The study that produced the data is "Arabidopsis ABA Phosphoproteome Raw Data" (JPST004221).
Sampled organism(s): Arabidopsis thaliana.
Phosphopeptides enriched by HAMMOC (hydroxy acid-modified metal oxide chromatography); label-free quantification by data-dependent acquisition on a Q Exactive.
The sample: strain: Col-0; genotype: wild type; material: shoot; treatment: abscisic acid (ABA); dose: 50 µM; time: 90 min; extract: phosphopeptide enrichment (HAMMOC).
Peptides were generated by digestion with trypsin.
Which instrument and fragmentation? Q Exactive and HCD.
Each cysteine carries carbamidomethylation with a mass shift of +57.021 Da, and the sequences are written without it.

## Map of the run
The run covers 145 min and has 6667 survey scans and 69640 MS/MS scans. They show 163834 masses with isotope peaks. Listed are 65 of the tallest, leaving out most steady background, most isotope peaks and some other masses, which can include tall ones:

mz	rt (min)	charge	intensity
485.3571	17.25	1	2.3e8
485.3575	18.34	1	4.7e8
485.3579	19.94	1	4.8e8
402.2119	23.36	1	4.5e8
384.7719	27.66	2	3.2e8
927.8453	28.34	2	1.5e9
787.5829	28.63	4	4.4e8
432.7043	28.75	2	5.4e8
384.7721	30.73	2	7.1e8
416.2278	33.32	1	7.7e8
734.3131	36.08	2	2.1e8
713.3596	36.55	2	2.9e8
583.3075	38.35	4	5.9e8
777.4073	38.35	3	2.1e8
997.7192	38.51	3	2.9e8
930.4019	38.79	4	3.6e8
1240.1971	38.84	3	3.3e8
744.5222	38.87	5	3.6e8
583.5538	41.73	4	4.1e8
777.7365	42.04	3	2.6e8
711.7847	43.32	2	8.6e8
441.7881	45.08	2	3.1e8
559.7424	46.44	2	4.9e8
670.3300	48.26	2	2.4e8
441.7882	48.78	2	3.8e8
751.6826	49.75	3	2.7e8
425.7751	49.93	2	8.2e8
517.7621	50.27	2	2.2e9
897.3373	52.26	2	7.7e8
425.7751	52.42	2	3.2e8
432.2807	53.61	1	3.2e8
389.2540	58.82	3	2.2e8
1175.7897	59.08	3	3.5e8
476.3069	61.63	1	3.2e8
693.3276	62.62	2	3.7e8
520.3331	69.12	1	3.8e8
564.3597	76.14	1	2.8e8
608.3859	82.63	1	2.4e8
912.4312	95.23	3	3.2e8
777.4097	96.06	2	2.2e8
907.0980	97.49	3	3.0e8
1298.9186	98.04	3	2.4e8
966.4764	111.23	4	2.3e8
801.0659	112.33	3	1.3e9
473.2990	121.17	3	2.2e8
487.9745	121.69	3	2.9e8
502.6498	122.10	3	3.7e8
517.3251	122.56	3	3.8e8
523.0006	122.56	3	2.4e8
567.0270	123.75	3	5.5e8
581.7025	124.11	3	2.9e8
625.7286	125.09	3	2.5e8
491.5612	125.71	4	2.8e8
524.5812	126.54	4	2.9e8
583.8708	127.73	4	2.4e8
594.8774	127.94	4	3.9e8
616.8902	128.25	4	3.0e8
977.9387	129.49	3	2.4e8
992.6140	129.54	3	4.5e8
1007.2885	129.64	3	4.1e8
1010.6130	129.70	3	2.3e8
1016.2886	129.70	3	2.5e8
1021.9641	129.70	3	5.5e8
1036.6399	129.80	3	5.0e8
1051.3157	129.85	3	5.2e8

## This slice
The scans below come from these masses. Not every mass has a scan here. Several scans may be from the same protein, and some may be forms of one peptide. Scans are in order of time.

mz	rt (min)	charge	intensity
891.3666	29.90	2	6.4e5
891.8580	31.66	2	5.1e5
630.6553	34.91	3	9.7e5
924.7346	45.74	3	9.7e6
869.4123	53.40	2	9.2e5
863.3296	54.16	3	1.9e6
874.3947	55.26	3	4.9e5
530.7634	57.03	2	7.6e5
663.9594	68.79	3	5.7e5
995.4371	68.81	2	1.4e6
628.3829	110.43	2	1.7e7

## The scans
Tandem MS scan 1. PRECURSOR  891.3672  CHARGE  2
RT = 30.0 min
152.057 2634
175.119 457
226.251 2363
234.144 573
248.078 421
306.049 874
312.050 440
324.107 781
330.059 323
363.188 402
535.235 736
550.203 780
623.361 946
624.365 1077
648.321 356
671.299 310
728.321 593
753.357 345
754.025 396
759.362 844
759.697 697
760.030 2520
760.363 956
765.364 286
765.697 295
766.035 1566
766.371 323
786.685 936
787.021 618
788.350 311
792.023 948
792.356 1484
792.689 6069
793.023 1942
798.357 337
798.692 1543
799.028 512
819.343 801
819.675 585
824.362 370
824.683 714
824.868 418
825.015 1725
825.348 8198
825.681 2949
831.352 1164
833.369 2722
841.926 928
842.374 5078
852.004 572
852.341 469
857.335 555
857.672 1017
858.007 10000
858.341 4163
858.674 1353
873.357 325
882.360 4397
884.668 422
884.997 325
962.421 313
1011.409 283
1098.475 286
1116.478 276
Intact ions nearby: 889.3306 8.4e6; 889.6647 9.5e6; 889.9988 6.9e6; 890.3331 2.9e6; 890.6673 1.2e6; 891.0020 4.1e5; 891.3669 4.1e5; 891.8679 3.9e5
Interpreted peaks: {"234.144": "y2+", "363.188": "y3+", "535.235": "y5+", "648.321": "y6+", "1116.478": "y10+", "1098.475": "y10-H2O+", "671.299": "y13-H3PO4++", "728.321": "y14-H3PO4++", "792.356": "b8-H3PO4+", "842.374": "precursor-H3PO4++", "882.360": "precursor-H2O++"}
Plausible peptides:
* EVNGS(ph)VSHDEIGDESK: moderate, 75%
* EVNGSVS(ph)HDEIGDESK: very weak, 20%
The site of the modification is ambiguous.
From: hypothetical protein (AT9943_LOCUS2835, A0A7G2DXR5)

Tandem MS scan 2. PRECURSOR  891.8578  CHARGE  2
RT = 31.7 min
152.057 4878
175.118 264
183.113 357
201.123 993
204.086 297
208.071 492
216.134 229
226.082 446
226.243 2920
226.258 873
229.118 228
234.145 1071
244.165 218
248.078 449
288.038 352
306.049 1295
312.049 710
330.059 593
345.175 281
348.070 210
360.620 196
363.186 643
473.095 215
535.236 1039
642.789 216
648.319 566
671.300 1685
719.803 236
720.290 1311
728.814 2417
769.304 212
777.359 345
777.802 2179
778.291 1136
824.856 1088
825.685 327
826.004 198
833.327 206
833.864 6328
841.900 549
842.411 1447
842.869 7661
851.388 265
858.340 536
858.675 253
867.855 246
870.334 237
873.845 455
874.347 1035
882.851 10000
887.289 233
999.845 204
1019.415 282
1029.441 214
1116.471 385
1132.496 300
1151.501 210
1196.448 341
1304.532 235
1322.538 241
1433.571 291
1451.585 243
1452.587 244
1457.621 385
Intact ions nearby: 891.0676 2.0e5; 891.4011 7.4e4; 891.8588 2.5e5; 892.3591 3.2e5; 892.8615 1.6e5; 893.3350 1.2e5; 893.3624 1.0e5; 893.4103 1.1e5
Interpreted peaks: {"234.145": "y2+", "363.186": "y3+", "535.236": "y5+", "648.319": "y6+", "777.359": "y7+", "1029.441": "y9+", "1116.471": "y10+", "720.290": "y13++", "777.802": "y14++", "229.118": "b2+", "216.134": "y2-H2O+", "345.175": "y3-H2O+", "642.789": "y12-H3PO4++", "671.300": "y13-H3PO4++", "728.814": "y14-H3PO4++", "1322.538": "b13-H3PO4+", "1451.585": "b14-H3PO4+", "201.123": "a2+", "842.869": "precursor-H3PO4++", "882.851": "precursor-H2O++", "1452.587": "b14-H3PO4+ 13C"}
Plausible peptides:
* EVN(deam)GS(ph)VSHDEIGDESK: strong, 90%
From: hypothetical protein (AT9943_LOCUS2835, A0A7G2DXR5)

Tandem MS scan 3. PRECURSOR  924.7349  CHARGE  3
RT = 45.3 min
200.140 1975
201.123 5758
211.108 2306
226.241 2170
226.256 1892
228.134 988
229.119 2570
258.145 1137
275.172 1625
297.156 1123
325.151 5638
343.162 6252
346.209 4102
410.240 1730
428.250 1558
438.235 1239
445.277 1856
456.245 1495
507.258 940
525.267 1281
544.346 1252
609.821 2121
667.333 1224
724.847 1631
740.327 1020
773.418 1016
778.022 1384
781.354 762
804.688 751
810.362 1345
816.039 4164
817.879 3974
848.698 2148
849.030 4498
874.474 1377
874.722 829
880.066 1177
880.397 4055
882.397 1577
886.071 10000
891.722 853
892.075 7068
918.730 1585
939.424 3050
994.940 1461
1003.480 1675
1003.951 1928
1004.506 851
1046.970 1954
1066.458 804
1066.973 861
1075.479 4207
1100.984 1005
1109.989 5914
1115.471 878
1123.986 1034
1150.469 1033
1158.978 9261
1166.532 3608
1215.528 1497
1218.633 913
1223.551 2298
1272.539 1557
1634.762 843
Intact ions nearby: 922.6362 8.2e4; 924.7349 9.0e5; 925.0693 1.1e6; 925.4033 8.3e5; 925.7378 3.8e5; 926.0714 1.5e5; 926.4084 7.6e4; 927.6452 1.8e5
Interpreted peaks: {"275.172": "y2+", "346.209": "y3+", "445.277": "y4+", "544.346": "y5+", "773.418": "y7+", "1218.633": "y11+", "609.821": "y11++", "667.333": "y12++", "724.847": "y13++", "1634.762": "y15+", "817.879": "y15++", "882.397": "y16++", "939.424": "y17++", "1046.970": "y19++", "1075.479": "y20++", "1158.978": "y21++", "1215.528": "y22++", "1272.539": "y23++", "848.698": "y23+++", "229.119": "b2+", "343.162": "b3+", "456.245": "b4+", "258.145": "y2-NH3+", "428.250": "y4-NH3+", "994.940": "y18-NH3++", "1066.973": "y20-NH3++", "1109.989": "y21-H3PO4++", "1150.469": "y21-NH3++", "1166.532": "y22-H3PO4++", "1223.551": "y23-H3PO4++", "211.108": "b2-H2O+", "325.151": "b3-H2O+", "438.235": "b4-H2O+", "525.267": "b5-H3PO4+", "1115.471": "b21-H3PO4++", "201.123": "a2+", "892.075": "precursor-H3PO4+++", "918.730": "precursor-H2O+++", "200.140": "internal-NI-CO", "228.134": "internal-NI", "849.030": "y23+++ 13C"}
Plausible peptides:
* EVNIS(ph)GSQNEGEDDSKETNDVVAQK: weak, 55%
* EVNISGS(ph)QNEGEDDSKETNDVVAQK: weak, 40%
The site of the modification is ambiguous.
From: hypothetical protein (AT9943_LOCUS2835, A0A7G2DXR5)

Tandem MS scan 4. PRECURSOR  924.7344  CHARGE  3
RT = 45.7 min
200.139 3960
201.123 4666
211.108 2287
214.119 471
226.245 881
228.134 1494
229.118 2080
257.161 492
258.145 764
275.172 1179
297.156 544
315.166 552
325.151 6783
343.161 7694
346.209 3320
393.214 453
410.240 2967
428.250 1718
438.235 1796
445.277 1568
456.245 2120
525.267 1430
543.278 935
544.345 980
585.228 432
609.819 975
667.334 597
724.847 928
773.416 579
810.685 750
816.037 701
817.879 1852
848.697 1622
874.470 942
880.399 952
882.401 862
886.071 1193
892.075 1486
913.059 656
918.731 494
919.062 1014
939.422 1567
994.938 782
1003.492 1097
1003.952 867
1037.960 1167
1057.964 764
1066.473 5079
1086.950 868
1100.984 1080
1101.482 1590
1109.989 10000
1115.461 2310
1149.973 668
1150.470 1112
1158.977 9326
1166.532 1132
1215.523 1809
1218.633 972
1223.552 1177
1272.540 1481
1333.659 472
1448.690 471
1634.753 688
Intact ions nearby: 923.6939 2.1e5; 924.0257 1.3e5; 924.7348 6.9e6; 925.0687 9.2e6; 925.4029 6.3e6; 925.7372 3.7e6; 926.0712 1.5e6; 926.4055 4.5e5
Interpreted peaks: {"275.172": "y2+", "346.209": "y3+", "445.277": "y4+", "544.345": "y5+", "773.416": "y7+", "874.470": "y8+", "1218.633": "y11+", "609.819": "y11++", "1333.659": "y12+", "667.334": "y12++", "1448.690": "y13+", "724.847": "y13++", "1634.753": "y15+", "817.879": "y15++", "882.401": "y16++", "939.422": "y17++", "1086.950": "y19++", "1115.461": "y20++", "1158.977": "y21++", "1215.523": "y22++", "810.685": "y22+++", "1272.540": "y23++", "848.697": "y23+++", "229.118": "b2+", "343.161": "b3+", "456.245": "b4+", "543.278": "b5+", "257.161": "y2-H2O+", "258.145": "y2-NH3+", "428.250": "y4-NH3+", "994.938": "y18-NH3++", "1037.960": "y19-H3PO4++", "1066.473": "y20-H3PO4++", "1109.989": "y21-H3PO4++", "1149.973": "y21-H2O++", "1150.470": "y21-NH3++", "1166.532": "y22-H3PO4++", "1223.552": "y23-H3PO4++", "211.108": "b2-H2O+", "325.151": "b3-H2O+", "438.235": "b4-H2O+", "525.267": "b5-H2O+", "201.123": "a2+", "315.166": "a3+", "892.075": "precursor-H3PO4+++", "918.731": "precursor-H2O+++", "919.062": "precursor-NH3+++", "200.139": "internal-NI-CO", "214.119": "internal-VN", "228.134": "internal-NI"}
Plausible peptides:
* EVNISGS(ph)QNEGEDDSKETNDVVAQK: very strong, 99%
From: hypothetical protein (AT9943_LOCUS2835, A0A7G2DXR5)

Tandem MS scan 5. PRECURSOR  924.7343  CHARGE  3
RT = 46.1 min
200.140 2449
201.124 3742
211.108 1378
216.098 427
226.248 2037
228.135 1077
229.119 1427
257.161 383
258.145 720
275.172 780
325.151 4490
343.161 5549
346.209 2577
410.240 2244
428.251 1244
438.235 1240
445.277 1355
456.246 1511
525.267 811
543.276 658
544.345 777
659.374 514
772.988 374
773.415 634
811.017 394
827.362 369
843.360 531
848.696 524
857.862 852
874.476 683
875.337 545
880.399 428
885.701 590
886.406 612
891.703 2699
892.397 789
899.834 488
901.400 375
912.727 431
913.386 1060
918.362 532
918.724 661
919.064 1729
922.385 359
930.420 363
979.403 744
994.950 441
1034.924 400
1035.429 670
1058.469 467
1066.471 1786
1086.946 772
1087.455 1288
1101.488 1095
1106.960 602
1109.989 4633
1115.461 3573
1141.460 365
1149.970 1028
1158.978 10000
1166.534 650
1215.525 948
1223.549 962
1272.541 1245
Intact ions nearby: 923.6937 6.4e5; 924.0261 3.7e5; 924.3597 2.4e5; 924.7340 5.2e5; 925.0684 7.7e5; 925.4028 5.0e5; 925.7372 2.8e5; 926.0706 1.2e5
Same precursor as scan 4 and at about the same time. A modification may sit on another residue here, which would move the fragments between the two sites. The peaks in common include scan 4's y5+, y7+, y19++, y20++, y21++, y22++, y23++ and y23+++.
Interpreted peaks: {"275.172": "y2+", "346.209": "y3+", "445.277": "y4+", "544.345": "y5+", "659.374": "y6+", "773.415": "y7+", "857.862": "y15++", "922.385": "y16++", "979.403": "y17++", "1086.946": "y19++", "1115.461": "y20++", "1158.978": "y21++", "1215.525": "y22++", "1272.541": "y23++", "848.696": "y23+++", "229.119": "b2+", "343.161": "b3+", "456.246": "b4+", "543.276": "b5+", "1058.469": "b10+", "257.161": "y2-H2O+", "258.145": "y2-NH3+", "428.251": "y4-NH3+", "913.386": "y16-H2O++", "930.420": "y17-H3PO4++", "1034.924": "y18-NH3++", "1066.471": "y20-H3PO4++", "1109.989": "y21-H3PO4++", "1149.970": "y21-H2O++", "1166.534": "y22-H3PO4++", "1223.549": "y23-H3PO4++", "211.108": "b2-H2O+", "325.151": "b3-H2O+", "438.235": "b4-H2O+", "525.267": "b5-H2O+", "201.124": "a2+", "918.724": "precursor-H2O+++", "919.064": "precursor-NH3+++", "200.140": "internal-NI-CO", "216.098": "internal-SQ", "228.135": "internal-NI", "1035.429": "y18-NH3++ 13C", "1087.455": "y19++ 13C"}
Plausible peptides:
* EVNISGSQNEGEDDS(ph)KETNDVVAQK: strong, 90%
* EVNISGSQNEGEDDSKET(ph)NDVVAQK: very weak, 10%
The site of the modification is ambiguous.
From: hypothetical protein (AT9943_LOCUS2835, A0A7G2DXR5)

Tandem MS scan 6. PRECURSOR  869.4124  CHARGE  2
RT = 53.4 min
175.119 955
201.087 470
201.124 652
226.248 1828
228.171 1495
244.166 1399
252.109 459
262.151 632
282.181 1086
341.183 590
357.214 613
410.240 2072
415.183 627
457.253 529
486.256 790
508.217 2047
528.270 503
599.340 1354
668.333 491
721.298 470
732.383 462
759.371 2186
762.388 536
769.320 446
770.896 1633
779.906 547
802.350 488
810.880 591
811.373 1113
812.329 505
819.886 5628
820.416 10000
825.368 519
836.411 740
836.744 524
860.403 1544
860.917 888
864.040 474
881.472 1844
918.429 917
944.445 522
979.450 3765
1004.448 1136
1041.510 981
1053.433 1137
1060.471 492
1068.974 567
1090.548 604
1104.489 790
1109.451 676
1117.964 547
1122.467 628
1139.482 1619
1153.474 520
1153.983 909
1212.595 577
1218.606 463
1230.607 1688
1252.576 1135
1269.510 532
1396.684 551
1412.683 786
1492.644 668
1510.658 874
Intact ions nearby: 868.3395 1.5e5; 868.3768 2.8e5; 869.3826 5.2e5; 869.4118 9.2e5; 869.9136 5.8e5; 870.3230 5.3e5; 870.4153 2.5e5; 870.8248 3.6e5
Interpreted peaks: {"244.166": "y2+", "508.217": "y4+", "979.450": "y9+", "1139.482": "y10+", "1252.576": "y11+", "1510.658": "y13+", "228.171": "b2+", "357.214": "b3+", "486.256": "b4+", "599.340": "b5+", "759.371": "b6+", "1230.607": "b11+", "410.240": "y4-H3PO4+", "881.472": "y9-H3PO4+", "1041.510": "y10-H3PO4+", "1412.683": "y13-H3PO4+", "1492.644": "y13-H2O+", "770.896": "y14-H3PO4++", "1212.595": "b11-H2O+", "1396.684": "b13-H3PO4+", "820.416": "precursor-H3PO4++", "860.403": "precursor-H2O++", "201.124": "internal-SL"}
Plausible peptides:
* VKEELCPSSSLPS(ph)PK: very strong, 99%
From: Transcription factor SCREAM2 (SCRM2, Q9LPW3)

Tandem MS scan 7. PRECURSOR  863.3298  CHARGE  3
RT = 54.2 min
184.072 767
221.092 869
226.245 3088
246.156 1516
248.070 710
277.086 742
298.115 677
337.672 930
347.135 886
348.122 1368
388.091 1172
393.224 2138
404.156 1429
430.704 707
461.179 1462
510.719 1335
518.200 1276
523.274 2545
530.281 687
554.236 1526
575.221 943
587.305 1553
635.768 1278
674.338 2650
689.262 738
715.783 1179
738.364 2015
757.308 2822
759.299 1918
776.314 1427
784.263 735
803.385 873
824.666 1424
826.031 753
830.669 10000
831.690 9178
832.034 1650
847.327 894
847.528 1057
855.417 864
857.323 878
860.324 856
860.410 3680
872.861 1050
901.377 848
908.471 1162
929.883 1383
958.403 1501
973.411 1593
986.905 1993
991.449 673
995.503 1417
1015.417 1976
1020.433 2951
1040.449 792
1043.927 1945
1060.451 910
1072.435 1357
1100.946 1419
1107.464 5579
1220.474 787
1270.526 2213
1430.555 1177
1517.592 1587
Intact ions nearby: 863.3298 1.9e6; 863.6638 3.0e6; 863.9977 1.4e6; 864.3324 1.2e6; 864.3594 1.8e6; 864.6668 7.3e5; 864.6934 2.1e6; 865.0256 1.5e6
Interpreted peaks: {"246.156": "y2+", "393.224": "y3+", "530.281": "y4+", "587.305": "y5+", "674.338": "y6+", "337.672": "y6++", "803.385": "y7+", "430.704": "y8++", "1020.433": "y9+", "510.719": "y9++", "1107.464": "y10+", "554.236": "y10++", "1270.526": "y11+", "635.768": "y11++", "1430.555": "y12+", "715.783": "y12++", "1517.592": "y13+", "759.299": "y13++", "872.861": "y16++", "901.377": "y17++", "929.883": "y18++", "958.403": "y19++", "986.905": "y20++", "1015.417": "y21++", "1043.927": "y22++", "1072.435": "y23++", "1100.946": "y24++", "221.092": "b2+", "388.091": "b3+", "347.135": "b4-H3PO4+", "404.156": "b5-H3PO4+", "461.179": "b6-H3PO4+", "518.200": "b7-H3PO4+", "575.221": "b8-H3PO4+", "689.262": "b10-H3PO4+", "860.324": "b13-H3PO4+", "973.411": "b14-H3PO4+", "1060.451": "b15-H3PO4+", "1220.474": "b16-H3PO4+", "830.669": "precursor-H3PO4+++", "857.323": "precursor-H2O+++", "248.070": "internal-SC"}
Plausible peptides:
* YGS(ph)GGGGGGGGGGLSCYSCGESGHFAR: very strong, 99%
From: Cold shock domain-containing protein 4 (CSP4, Q38896)

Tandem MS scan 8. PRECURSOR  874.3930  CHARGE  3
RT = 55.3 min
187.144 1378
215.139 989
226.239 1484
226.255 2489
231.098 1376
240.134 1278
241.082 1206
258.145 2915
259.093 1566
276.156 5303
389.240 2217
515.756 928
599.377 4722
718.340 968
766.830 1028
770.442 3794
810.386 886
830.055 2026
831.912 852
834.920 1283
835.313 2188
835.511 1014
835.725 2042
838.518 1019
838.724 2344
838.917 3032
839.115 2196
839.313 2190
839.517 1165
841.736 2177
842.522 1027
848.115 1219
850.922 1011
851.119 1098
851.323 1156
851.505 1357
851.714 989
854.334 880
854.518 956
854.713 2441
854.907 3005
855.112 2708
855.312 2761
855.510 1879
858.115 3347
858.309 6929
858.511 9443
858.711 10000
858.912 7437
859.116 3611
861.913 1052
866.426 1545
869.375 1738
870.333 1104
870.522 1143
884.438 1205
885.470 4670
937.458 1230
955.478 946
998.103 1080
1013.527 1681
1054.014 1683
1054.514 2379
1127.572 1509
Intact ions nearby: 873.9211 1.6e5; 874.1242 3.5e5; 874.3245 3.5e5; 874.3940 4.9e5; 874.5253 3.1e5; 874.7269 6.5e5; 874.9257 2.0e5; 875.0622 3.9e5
Interpreted peaks: {"276.156": "y2+", "389.240": "y3+", "599.377": "y5+", "770.442": "y7+", "885.470": "y8+", "1013.527": "y9+", "1127.572": "y10+", "869.375": "y15++", "259.093": "b2+", "884.438": "b8+", "955.478": "b9+", "258.145": "y2-H2O+", "1054.014": "y19-H3PO4++", "241.082": "b2-H2O+", "866.426": "b8-H2O+", "937.458": "b9-H2O+", "231.098": "a2+", "841.736": "precursor-H3PO4+++", "1054.514": "y19-H3PO4++ 13C"}
Plausible peptides:
* EEGTEKPIAQS(ph)DENQDGNPLIEK: very strong, 99%
From: hypothetical protein (AT9943_LOCUS2835, A0A7G2DXR5)

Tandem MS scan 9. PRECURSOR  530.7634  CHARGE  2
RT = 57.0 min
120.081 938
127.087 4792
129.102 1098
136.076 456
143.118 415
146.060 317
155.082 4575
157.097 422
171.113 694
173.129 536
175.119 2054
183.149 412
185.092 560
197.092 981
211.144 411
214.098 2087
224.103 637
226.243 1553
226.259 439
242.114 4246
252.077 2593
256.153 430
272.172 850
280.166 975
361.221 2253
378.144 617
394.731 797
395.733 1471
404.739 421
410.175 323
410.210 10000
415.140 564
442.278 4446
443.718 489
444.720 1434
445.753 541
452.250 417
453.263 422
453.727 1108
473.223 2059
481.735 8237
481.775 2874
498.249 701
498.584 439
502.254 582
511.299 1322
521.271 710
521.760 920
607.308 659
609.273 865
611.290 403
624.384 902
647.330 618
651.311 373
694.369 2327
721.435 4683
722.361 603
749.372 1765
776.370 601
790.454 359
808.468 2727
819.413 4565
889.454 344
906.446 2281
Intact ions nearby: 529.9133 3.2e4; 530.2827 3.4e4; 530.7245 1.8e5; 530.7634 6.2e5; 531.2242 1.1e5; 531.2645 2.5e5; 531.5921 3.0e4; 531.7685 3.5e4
Interpreted peaks: {"175.119": "y1+", "442.278": "y4+", "609.273": "y5+", "722.361": "y6+", "819.413": "y7+", "410.210": "y7++", "906.446": "y8+", "453.727": "y8++", "502.254": "y9++", "155.082": "b2+", "242.114": "b3+", "452.250": "b5+", "511.299": "y5-H3PO4+", "256.153": "y5-H3PO4++", "624.384": "y6-H3PO4+", "721.435": "y7-H3PO4+", "361.221": "y7-H3PO4++", "808.468": "y8-H3PO4+", "404.739": "y8-H3PO4++", "444.720": "y8-H2O++", "453.263": "y9-H3PO4++", "224.103": "b3-H2O+", "521.271": "b6-H3PO4+", "127.087": "a2+", "481.775": "precursor-H3PO4++", "521.760": "precursor-H2O++", "143.118": "internal-GI-CO", "157.097": "internal-PS-CO", "171.113": "internal-GI", "183.149": "internal-PL-CO", "185.092": "internal-PS", "211.144": "internal-PL", "378.144": "internal-PLS(ph)"}
Plausible peptides:
* GPSPLS(ph)PGIR: very strong, 99%
From: F4N2.3 (Q9LQB4)

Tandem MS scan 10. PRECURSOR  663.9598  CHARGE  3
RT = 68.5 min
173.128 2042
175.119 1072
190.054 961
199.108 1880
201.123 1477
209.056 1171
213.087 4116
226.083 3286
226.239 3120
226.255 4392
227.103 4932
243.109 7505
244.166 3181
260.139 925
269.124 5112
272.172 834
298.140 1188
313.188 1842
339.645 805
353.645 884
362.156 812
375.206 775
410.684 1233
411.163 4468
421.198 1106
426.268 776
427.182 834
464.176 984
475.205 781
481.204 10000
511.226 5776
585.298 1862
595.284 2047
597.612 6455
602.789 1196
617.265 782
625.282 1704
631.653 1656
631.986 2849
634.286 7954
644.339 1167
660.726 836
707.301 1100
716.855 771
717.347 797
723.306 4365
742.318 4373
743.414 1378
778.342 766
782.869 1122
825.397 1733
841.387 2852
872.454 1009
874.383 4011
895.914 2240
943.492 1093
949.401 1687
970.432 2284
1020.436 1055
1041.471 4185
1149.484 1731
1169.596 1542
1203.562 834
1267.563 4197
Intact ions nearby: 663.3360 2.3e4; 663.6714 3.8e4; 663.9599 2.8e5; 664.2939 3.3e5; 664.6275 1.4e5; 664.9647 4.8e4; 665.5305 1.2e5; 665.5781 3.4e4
Interpreted peaks: {"244.166": "y2+", "411.163": "y3+", "595.284": "y5+", "742.318": "y6+", "841.387": "y7+", "421.198": "y7++", "970.432": "y8+", "1041.471": "y9+", "1267.563": "y11+", "634.286": "y11++", "874.383": "y16++", "243.109": "b2+", "511.226": "b5+", "723.306": "b7+", "949.401": "b9+", "1020.436": "b10+", "1149.484": "b11+", "313.188": "y3-H3PO4+", "426.268": "y4-H3PO4+", "644.339": "y6-H3PO4+", "743.414": "y7-H3PO4+", "872.454": "y8-H3PO4+", "943.492": "y9-H3PO4+", "1169.596": "y11-H3PO4+", "1203.562": "y11-CH4SO+", "585.298": "y11-H3PO4++", "625.282": "y11-H2O++", "825.397": "y16-H3PO4++", "226.083": "b2-NH3+", "199.108": "internal-PE-CO", "213.087": "internal-PD", "227.103": "internal-PE", "269.124": "internal-PGN", "298.140": "internal-PEA", "427.182": "internal-PEAE", "481.204": "internal-PGNPD"}
Plausible peptides:
* NQPGNPDPEAEVM(ox)ALS(ph)PK: very strong, 99%
From: Protein indeterminate-domain 7 (IDD7, Q8H1F5)

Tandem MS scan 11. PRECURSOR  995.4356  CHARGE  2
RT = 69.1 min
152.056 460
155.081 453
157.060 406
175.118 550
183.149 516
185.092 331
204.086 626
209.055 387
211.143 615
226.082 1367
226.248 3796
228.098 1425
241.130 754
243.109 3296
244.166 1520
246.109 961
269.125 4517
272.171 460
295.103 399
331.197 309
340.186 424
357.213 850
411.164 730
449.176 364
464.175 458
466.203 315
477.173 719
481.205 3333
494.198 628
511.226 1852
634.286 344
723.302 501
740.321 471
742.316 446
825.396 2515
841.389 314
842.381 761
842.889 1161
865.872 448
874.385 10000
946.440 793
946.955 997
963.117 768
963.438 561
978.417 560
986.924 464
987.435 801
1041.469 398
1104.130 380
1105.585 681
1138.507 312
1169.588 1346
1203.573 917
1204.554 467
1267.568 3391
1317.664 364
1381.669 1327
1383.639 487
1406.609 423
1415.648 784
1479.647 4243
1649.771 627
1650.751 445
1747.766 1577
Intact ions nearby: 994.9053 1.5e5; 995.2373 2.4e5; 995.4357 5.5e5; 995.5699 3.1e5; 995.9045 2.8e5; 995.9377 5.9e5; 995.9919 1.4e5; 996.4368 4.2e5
The same neutral mass as scan 10, in a different charge state. Shared peaks include scan 10's y2+, y3+, y6+, y7+, y9+, y11+, y11++ and y16++.
Interpreted peaks: {"244.166": "y2+", "411.164": "y3+", "742.316": "y6+", "841.389": "y7+", "1041.469": "y9+", "1267.568": "y11+", "634.286": "y11++", "1479.647": "y13+", "740.321": "y13++", "1747.766": "y16+", "874.385": "y16++", "243.109": "b2+", "511.226": "b5+", "723.302": "b7+", "1169.588": "y11-H3PO4+", "1203.573": "y11-CH4SO+", "1381.669": "y13-H3PO4+", "1415.648": "y13-CH4SO+", "1649.771": "y16-H3PO4+", "825.396": "y16-H3PO4++", "842.381": "y16-CH4SO++", "865.872": "y16-NH3++", "226.082": "b2-NH3+", "494.198": "b5-NH3+", "946.440": "precursor-H3PO4++", "963.438": "precursor-CH4SO++", "986.924": "precursor-NH3++", "155.081": "internal-PG", "269.125": "internal-PGN", "449.176": "internal-ALS(ph)P", "481.205": "internal-PGNPD", "842.889": "y16-CH4SO++ 13C"}
Plausible peptides:
* NQPGNPDPEAEVM(ox)ALS(ph)PK: strong, 90%
From: Protein indeterminate-domain 7 (IDD7, Q8H1F5)

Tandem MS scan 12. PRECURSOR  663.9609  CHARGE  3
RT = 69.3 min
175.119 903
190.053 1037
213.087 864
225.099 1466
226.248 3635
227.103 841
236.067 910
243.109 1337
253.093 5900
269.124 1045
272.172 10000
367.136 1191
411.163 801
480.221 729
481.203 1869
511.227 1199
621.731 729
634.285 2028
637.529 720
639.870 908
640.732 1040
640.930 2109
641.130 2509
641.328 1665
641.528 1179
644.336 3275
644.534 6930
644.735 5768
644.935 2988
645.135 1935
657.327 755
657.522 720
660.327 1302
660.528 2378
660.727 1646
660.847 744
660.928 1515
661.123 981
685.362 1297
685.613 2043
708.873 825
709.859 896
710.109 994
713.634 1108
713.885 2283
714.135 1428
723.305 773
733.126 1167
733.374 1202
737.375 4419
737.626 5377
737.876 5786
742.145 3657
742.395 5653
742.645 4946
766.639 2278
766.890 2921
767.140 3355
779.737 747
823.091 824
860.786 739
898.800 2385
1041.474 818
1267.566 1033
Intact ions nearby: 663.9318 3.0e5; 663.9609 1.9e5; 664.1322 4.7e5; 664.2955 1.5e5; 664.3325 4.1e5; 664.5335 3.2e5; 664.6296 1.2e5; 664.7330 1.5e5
Same precursor as scan 10. Recurring here: scan 10's b2+, b5+, b7+, y3+, y9+, y11+ and y11++.
Interpreted peaks: {"411.163": "y3+", "1041.474": "y9+", "1267.566": "y11+", "634.285": "y11++", "243.109": "b2+", "511.227": "b5+", "723.305": "b7+", "225.099": "b2-H2O+"}
Plausible peptides:
* NQPGNPDPEAEVM(ox)ALS(ph)PK: strong, 90%
From: Protein indeterminate-domain 7 (IDD7, Q8H1F5)

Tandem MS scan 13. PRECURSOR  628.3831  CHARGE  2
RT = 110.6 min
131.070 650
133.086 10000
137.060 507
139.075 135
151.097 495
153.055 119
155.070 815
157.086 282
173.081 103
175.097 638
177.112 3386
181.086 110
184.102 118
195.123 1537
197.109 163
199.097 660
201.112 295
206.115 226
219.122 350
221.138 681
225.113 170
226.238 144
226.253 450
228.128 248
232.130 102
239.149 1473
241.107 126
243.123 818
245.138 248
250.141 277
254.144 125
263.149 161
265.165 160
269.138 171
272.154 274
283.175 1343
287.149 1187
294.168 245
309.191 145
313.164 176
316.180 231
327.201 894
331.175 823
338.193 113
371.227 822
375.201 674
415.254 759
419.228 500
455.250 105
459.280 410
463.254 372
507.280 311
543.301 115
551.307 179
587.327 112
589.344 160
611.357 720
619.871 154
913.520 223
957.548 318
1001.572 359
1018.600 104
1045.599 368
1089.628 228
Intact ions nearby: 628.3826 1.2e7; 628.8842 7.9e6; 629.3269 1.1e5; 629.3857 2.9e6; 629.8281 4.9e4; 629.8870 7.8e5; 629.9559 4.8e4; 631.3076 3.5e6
Interpreted peaks: no ion series assigned
Plausible peptides: unidentified

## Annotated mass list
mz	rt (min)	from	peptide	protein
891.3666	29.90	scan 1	EVNGS(ph)VSHDEIGDESK (site uncertain)	hypothetical protein (A0A7G2DXR5)
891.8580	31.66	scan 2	EVN(deam)GS(ph)VSHDEIGDESK	hypothetical protein (A0A7G2DXR5)
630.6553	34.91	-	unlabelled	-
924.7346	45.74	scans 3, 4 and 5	EVNISGS(ph)QNEGEDDSKETNDVVAQK	hypothetical protein (A0A7G2DXR5)
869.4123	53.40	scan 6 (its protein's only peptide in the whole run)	VKEELCPSSSLPS(ph)PK	SCRM2 (rests on one peptide)
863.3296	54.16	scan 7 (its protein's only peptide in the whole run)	YGS(ph)GGGGGGGGGGLSCYSCGESGHFAR	CSP4 (rests on one peptide)
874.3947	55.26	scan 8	EEGTEKPIAQS(ph)DENQDGNPLIEK	hypothetical protein (A0A7G2DXR5)
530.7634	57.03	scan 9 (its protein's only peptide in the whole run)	GPSPLS(ph)PGIR	F4N2.3 (Q9LQB4) (rests on one peptide)
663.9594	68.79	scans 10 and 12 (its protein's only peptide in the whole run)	NQPGNPDPEAEVM(ox)ALS(ph)PK	IDD7 (rests on one peptide)
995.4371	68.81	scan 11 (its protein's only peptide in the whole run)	NQPGNPDPEAEVM(ox)ALS(ph)PK	IDD7 (rests on one peptide)
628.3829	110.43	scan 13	probably an ethoxylated polymer, one of a series 44.026 Da apart in neutral mass	-

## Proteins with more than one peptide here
- Scans 1, 2, 3, 4, 5 and 8: 3 peptides of hypothetical protein (AT9943_LOCUS2835, A0A7G2DXR5). These scans cover residues 83-105, 148-172 and 200-215 of its 797 residues.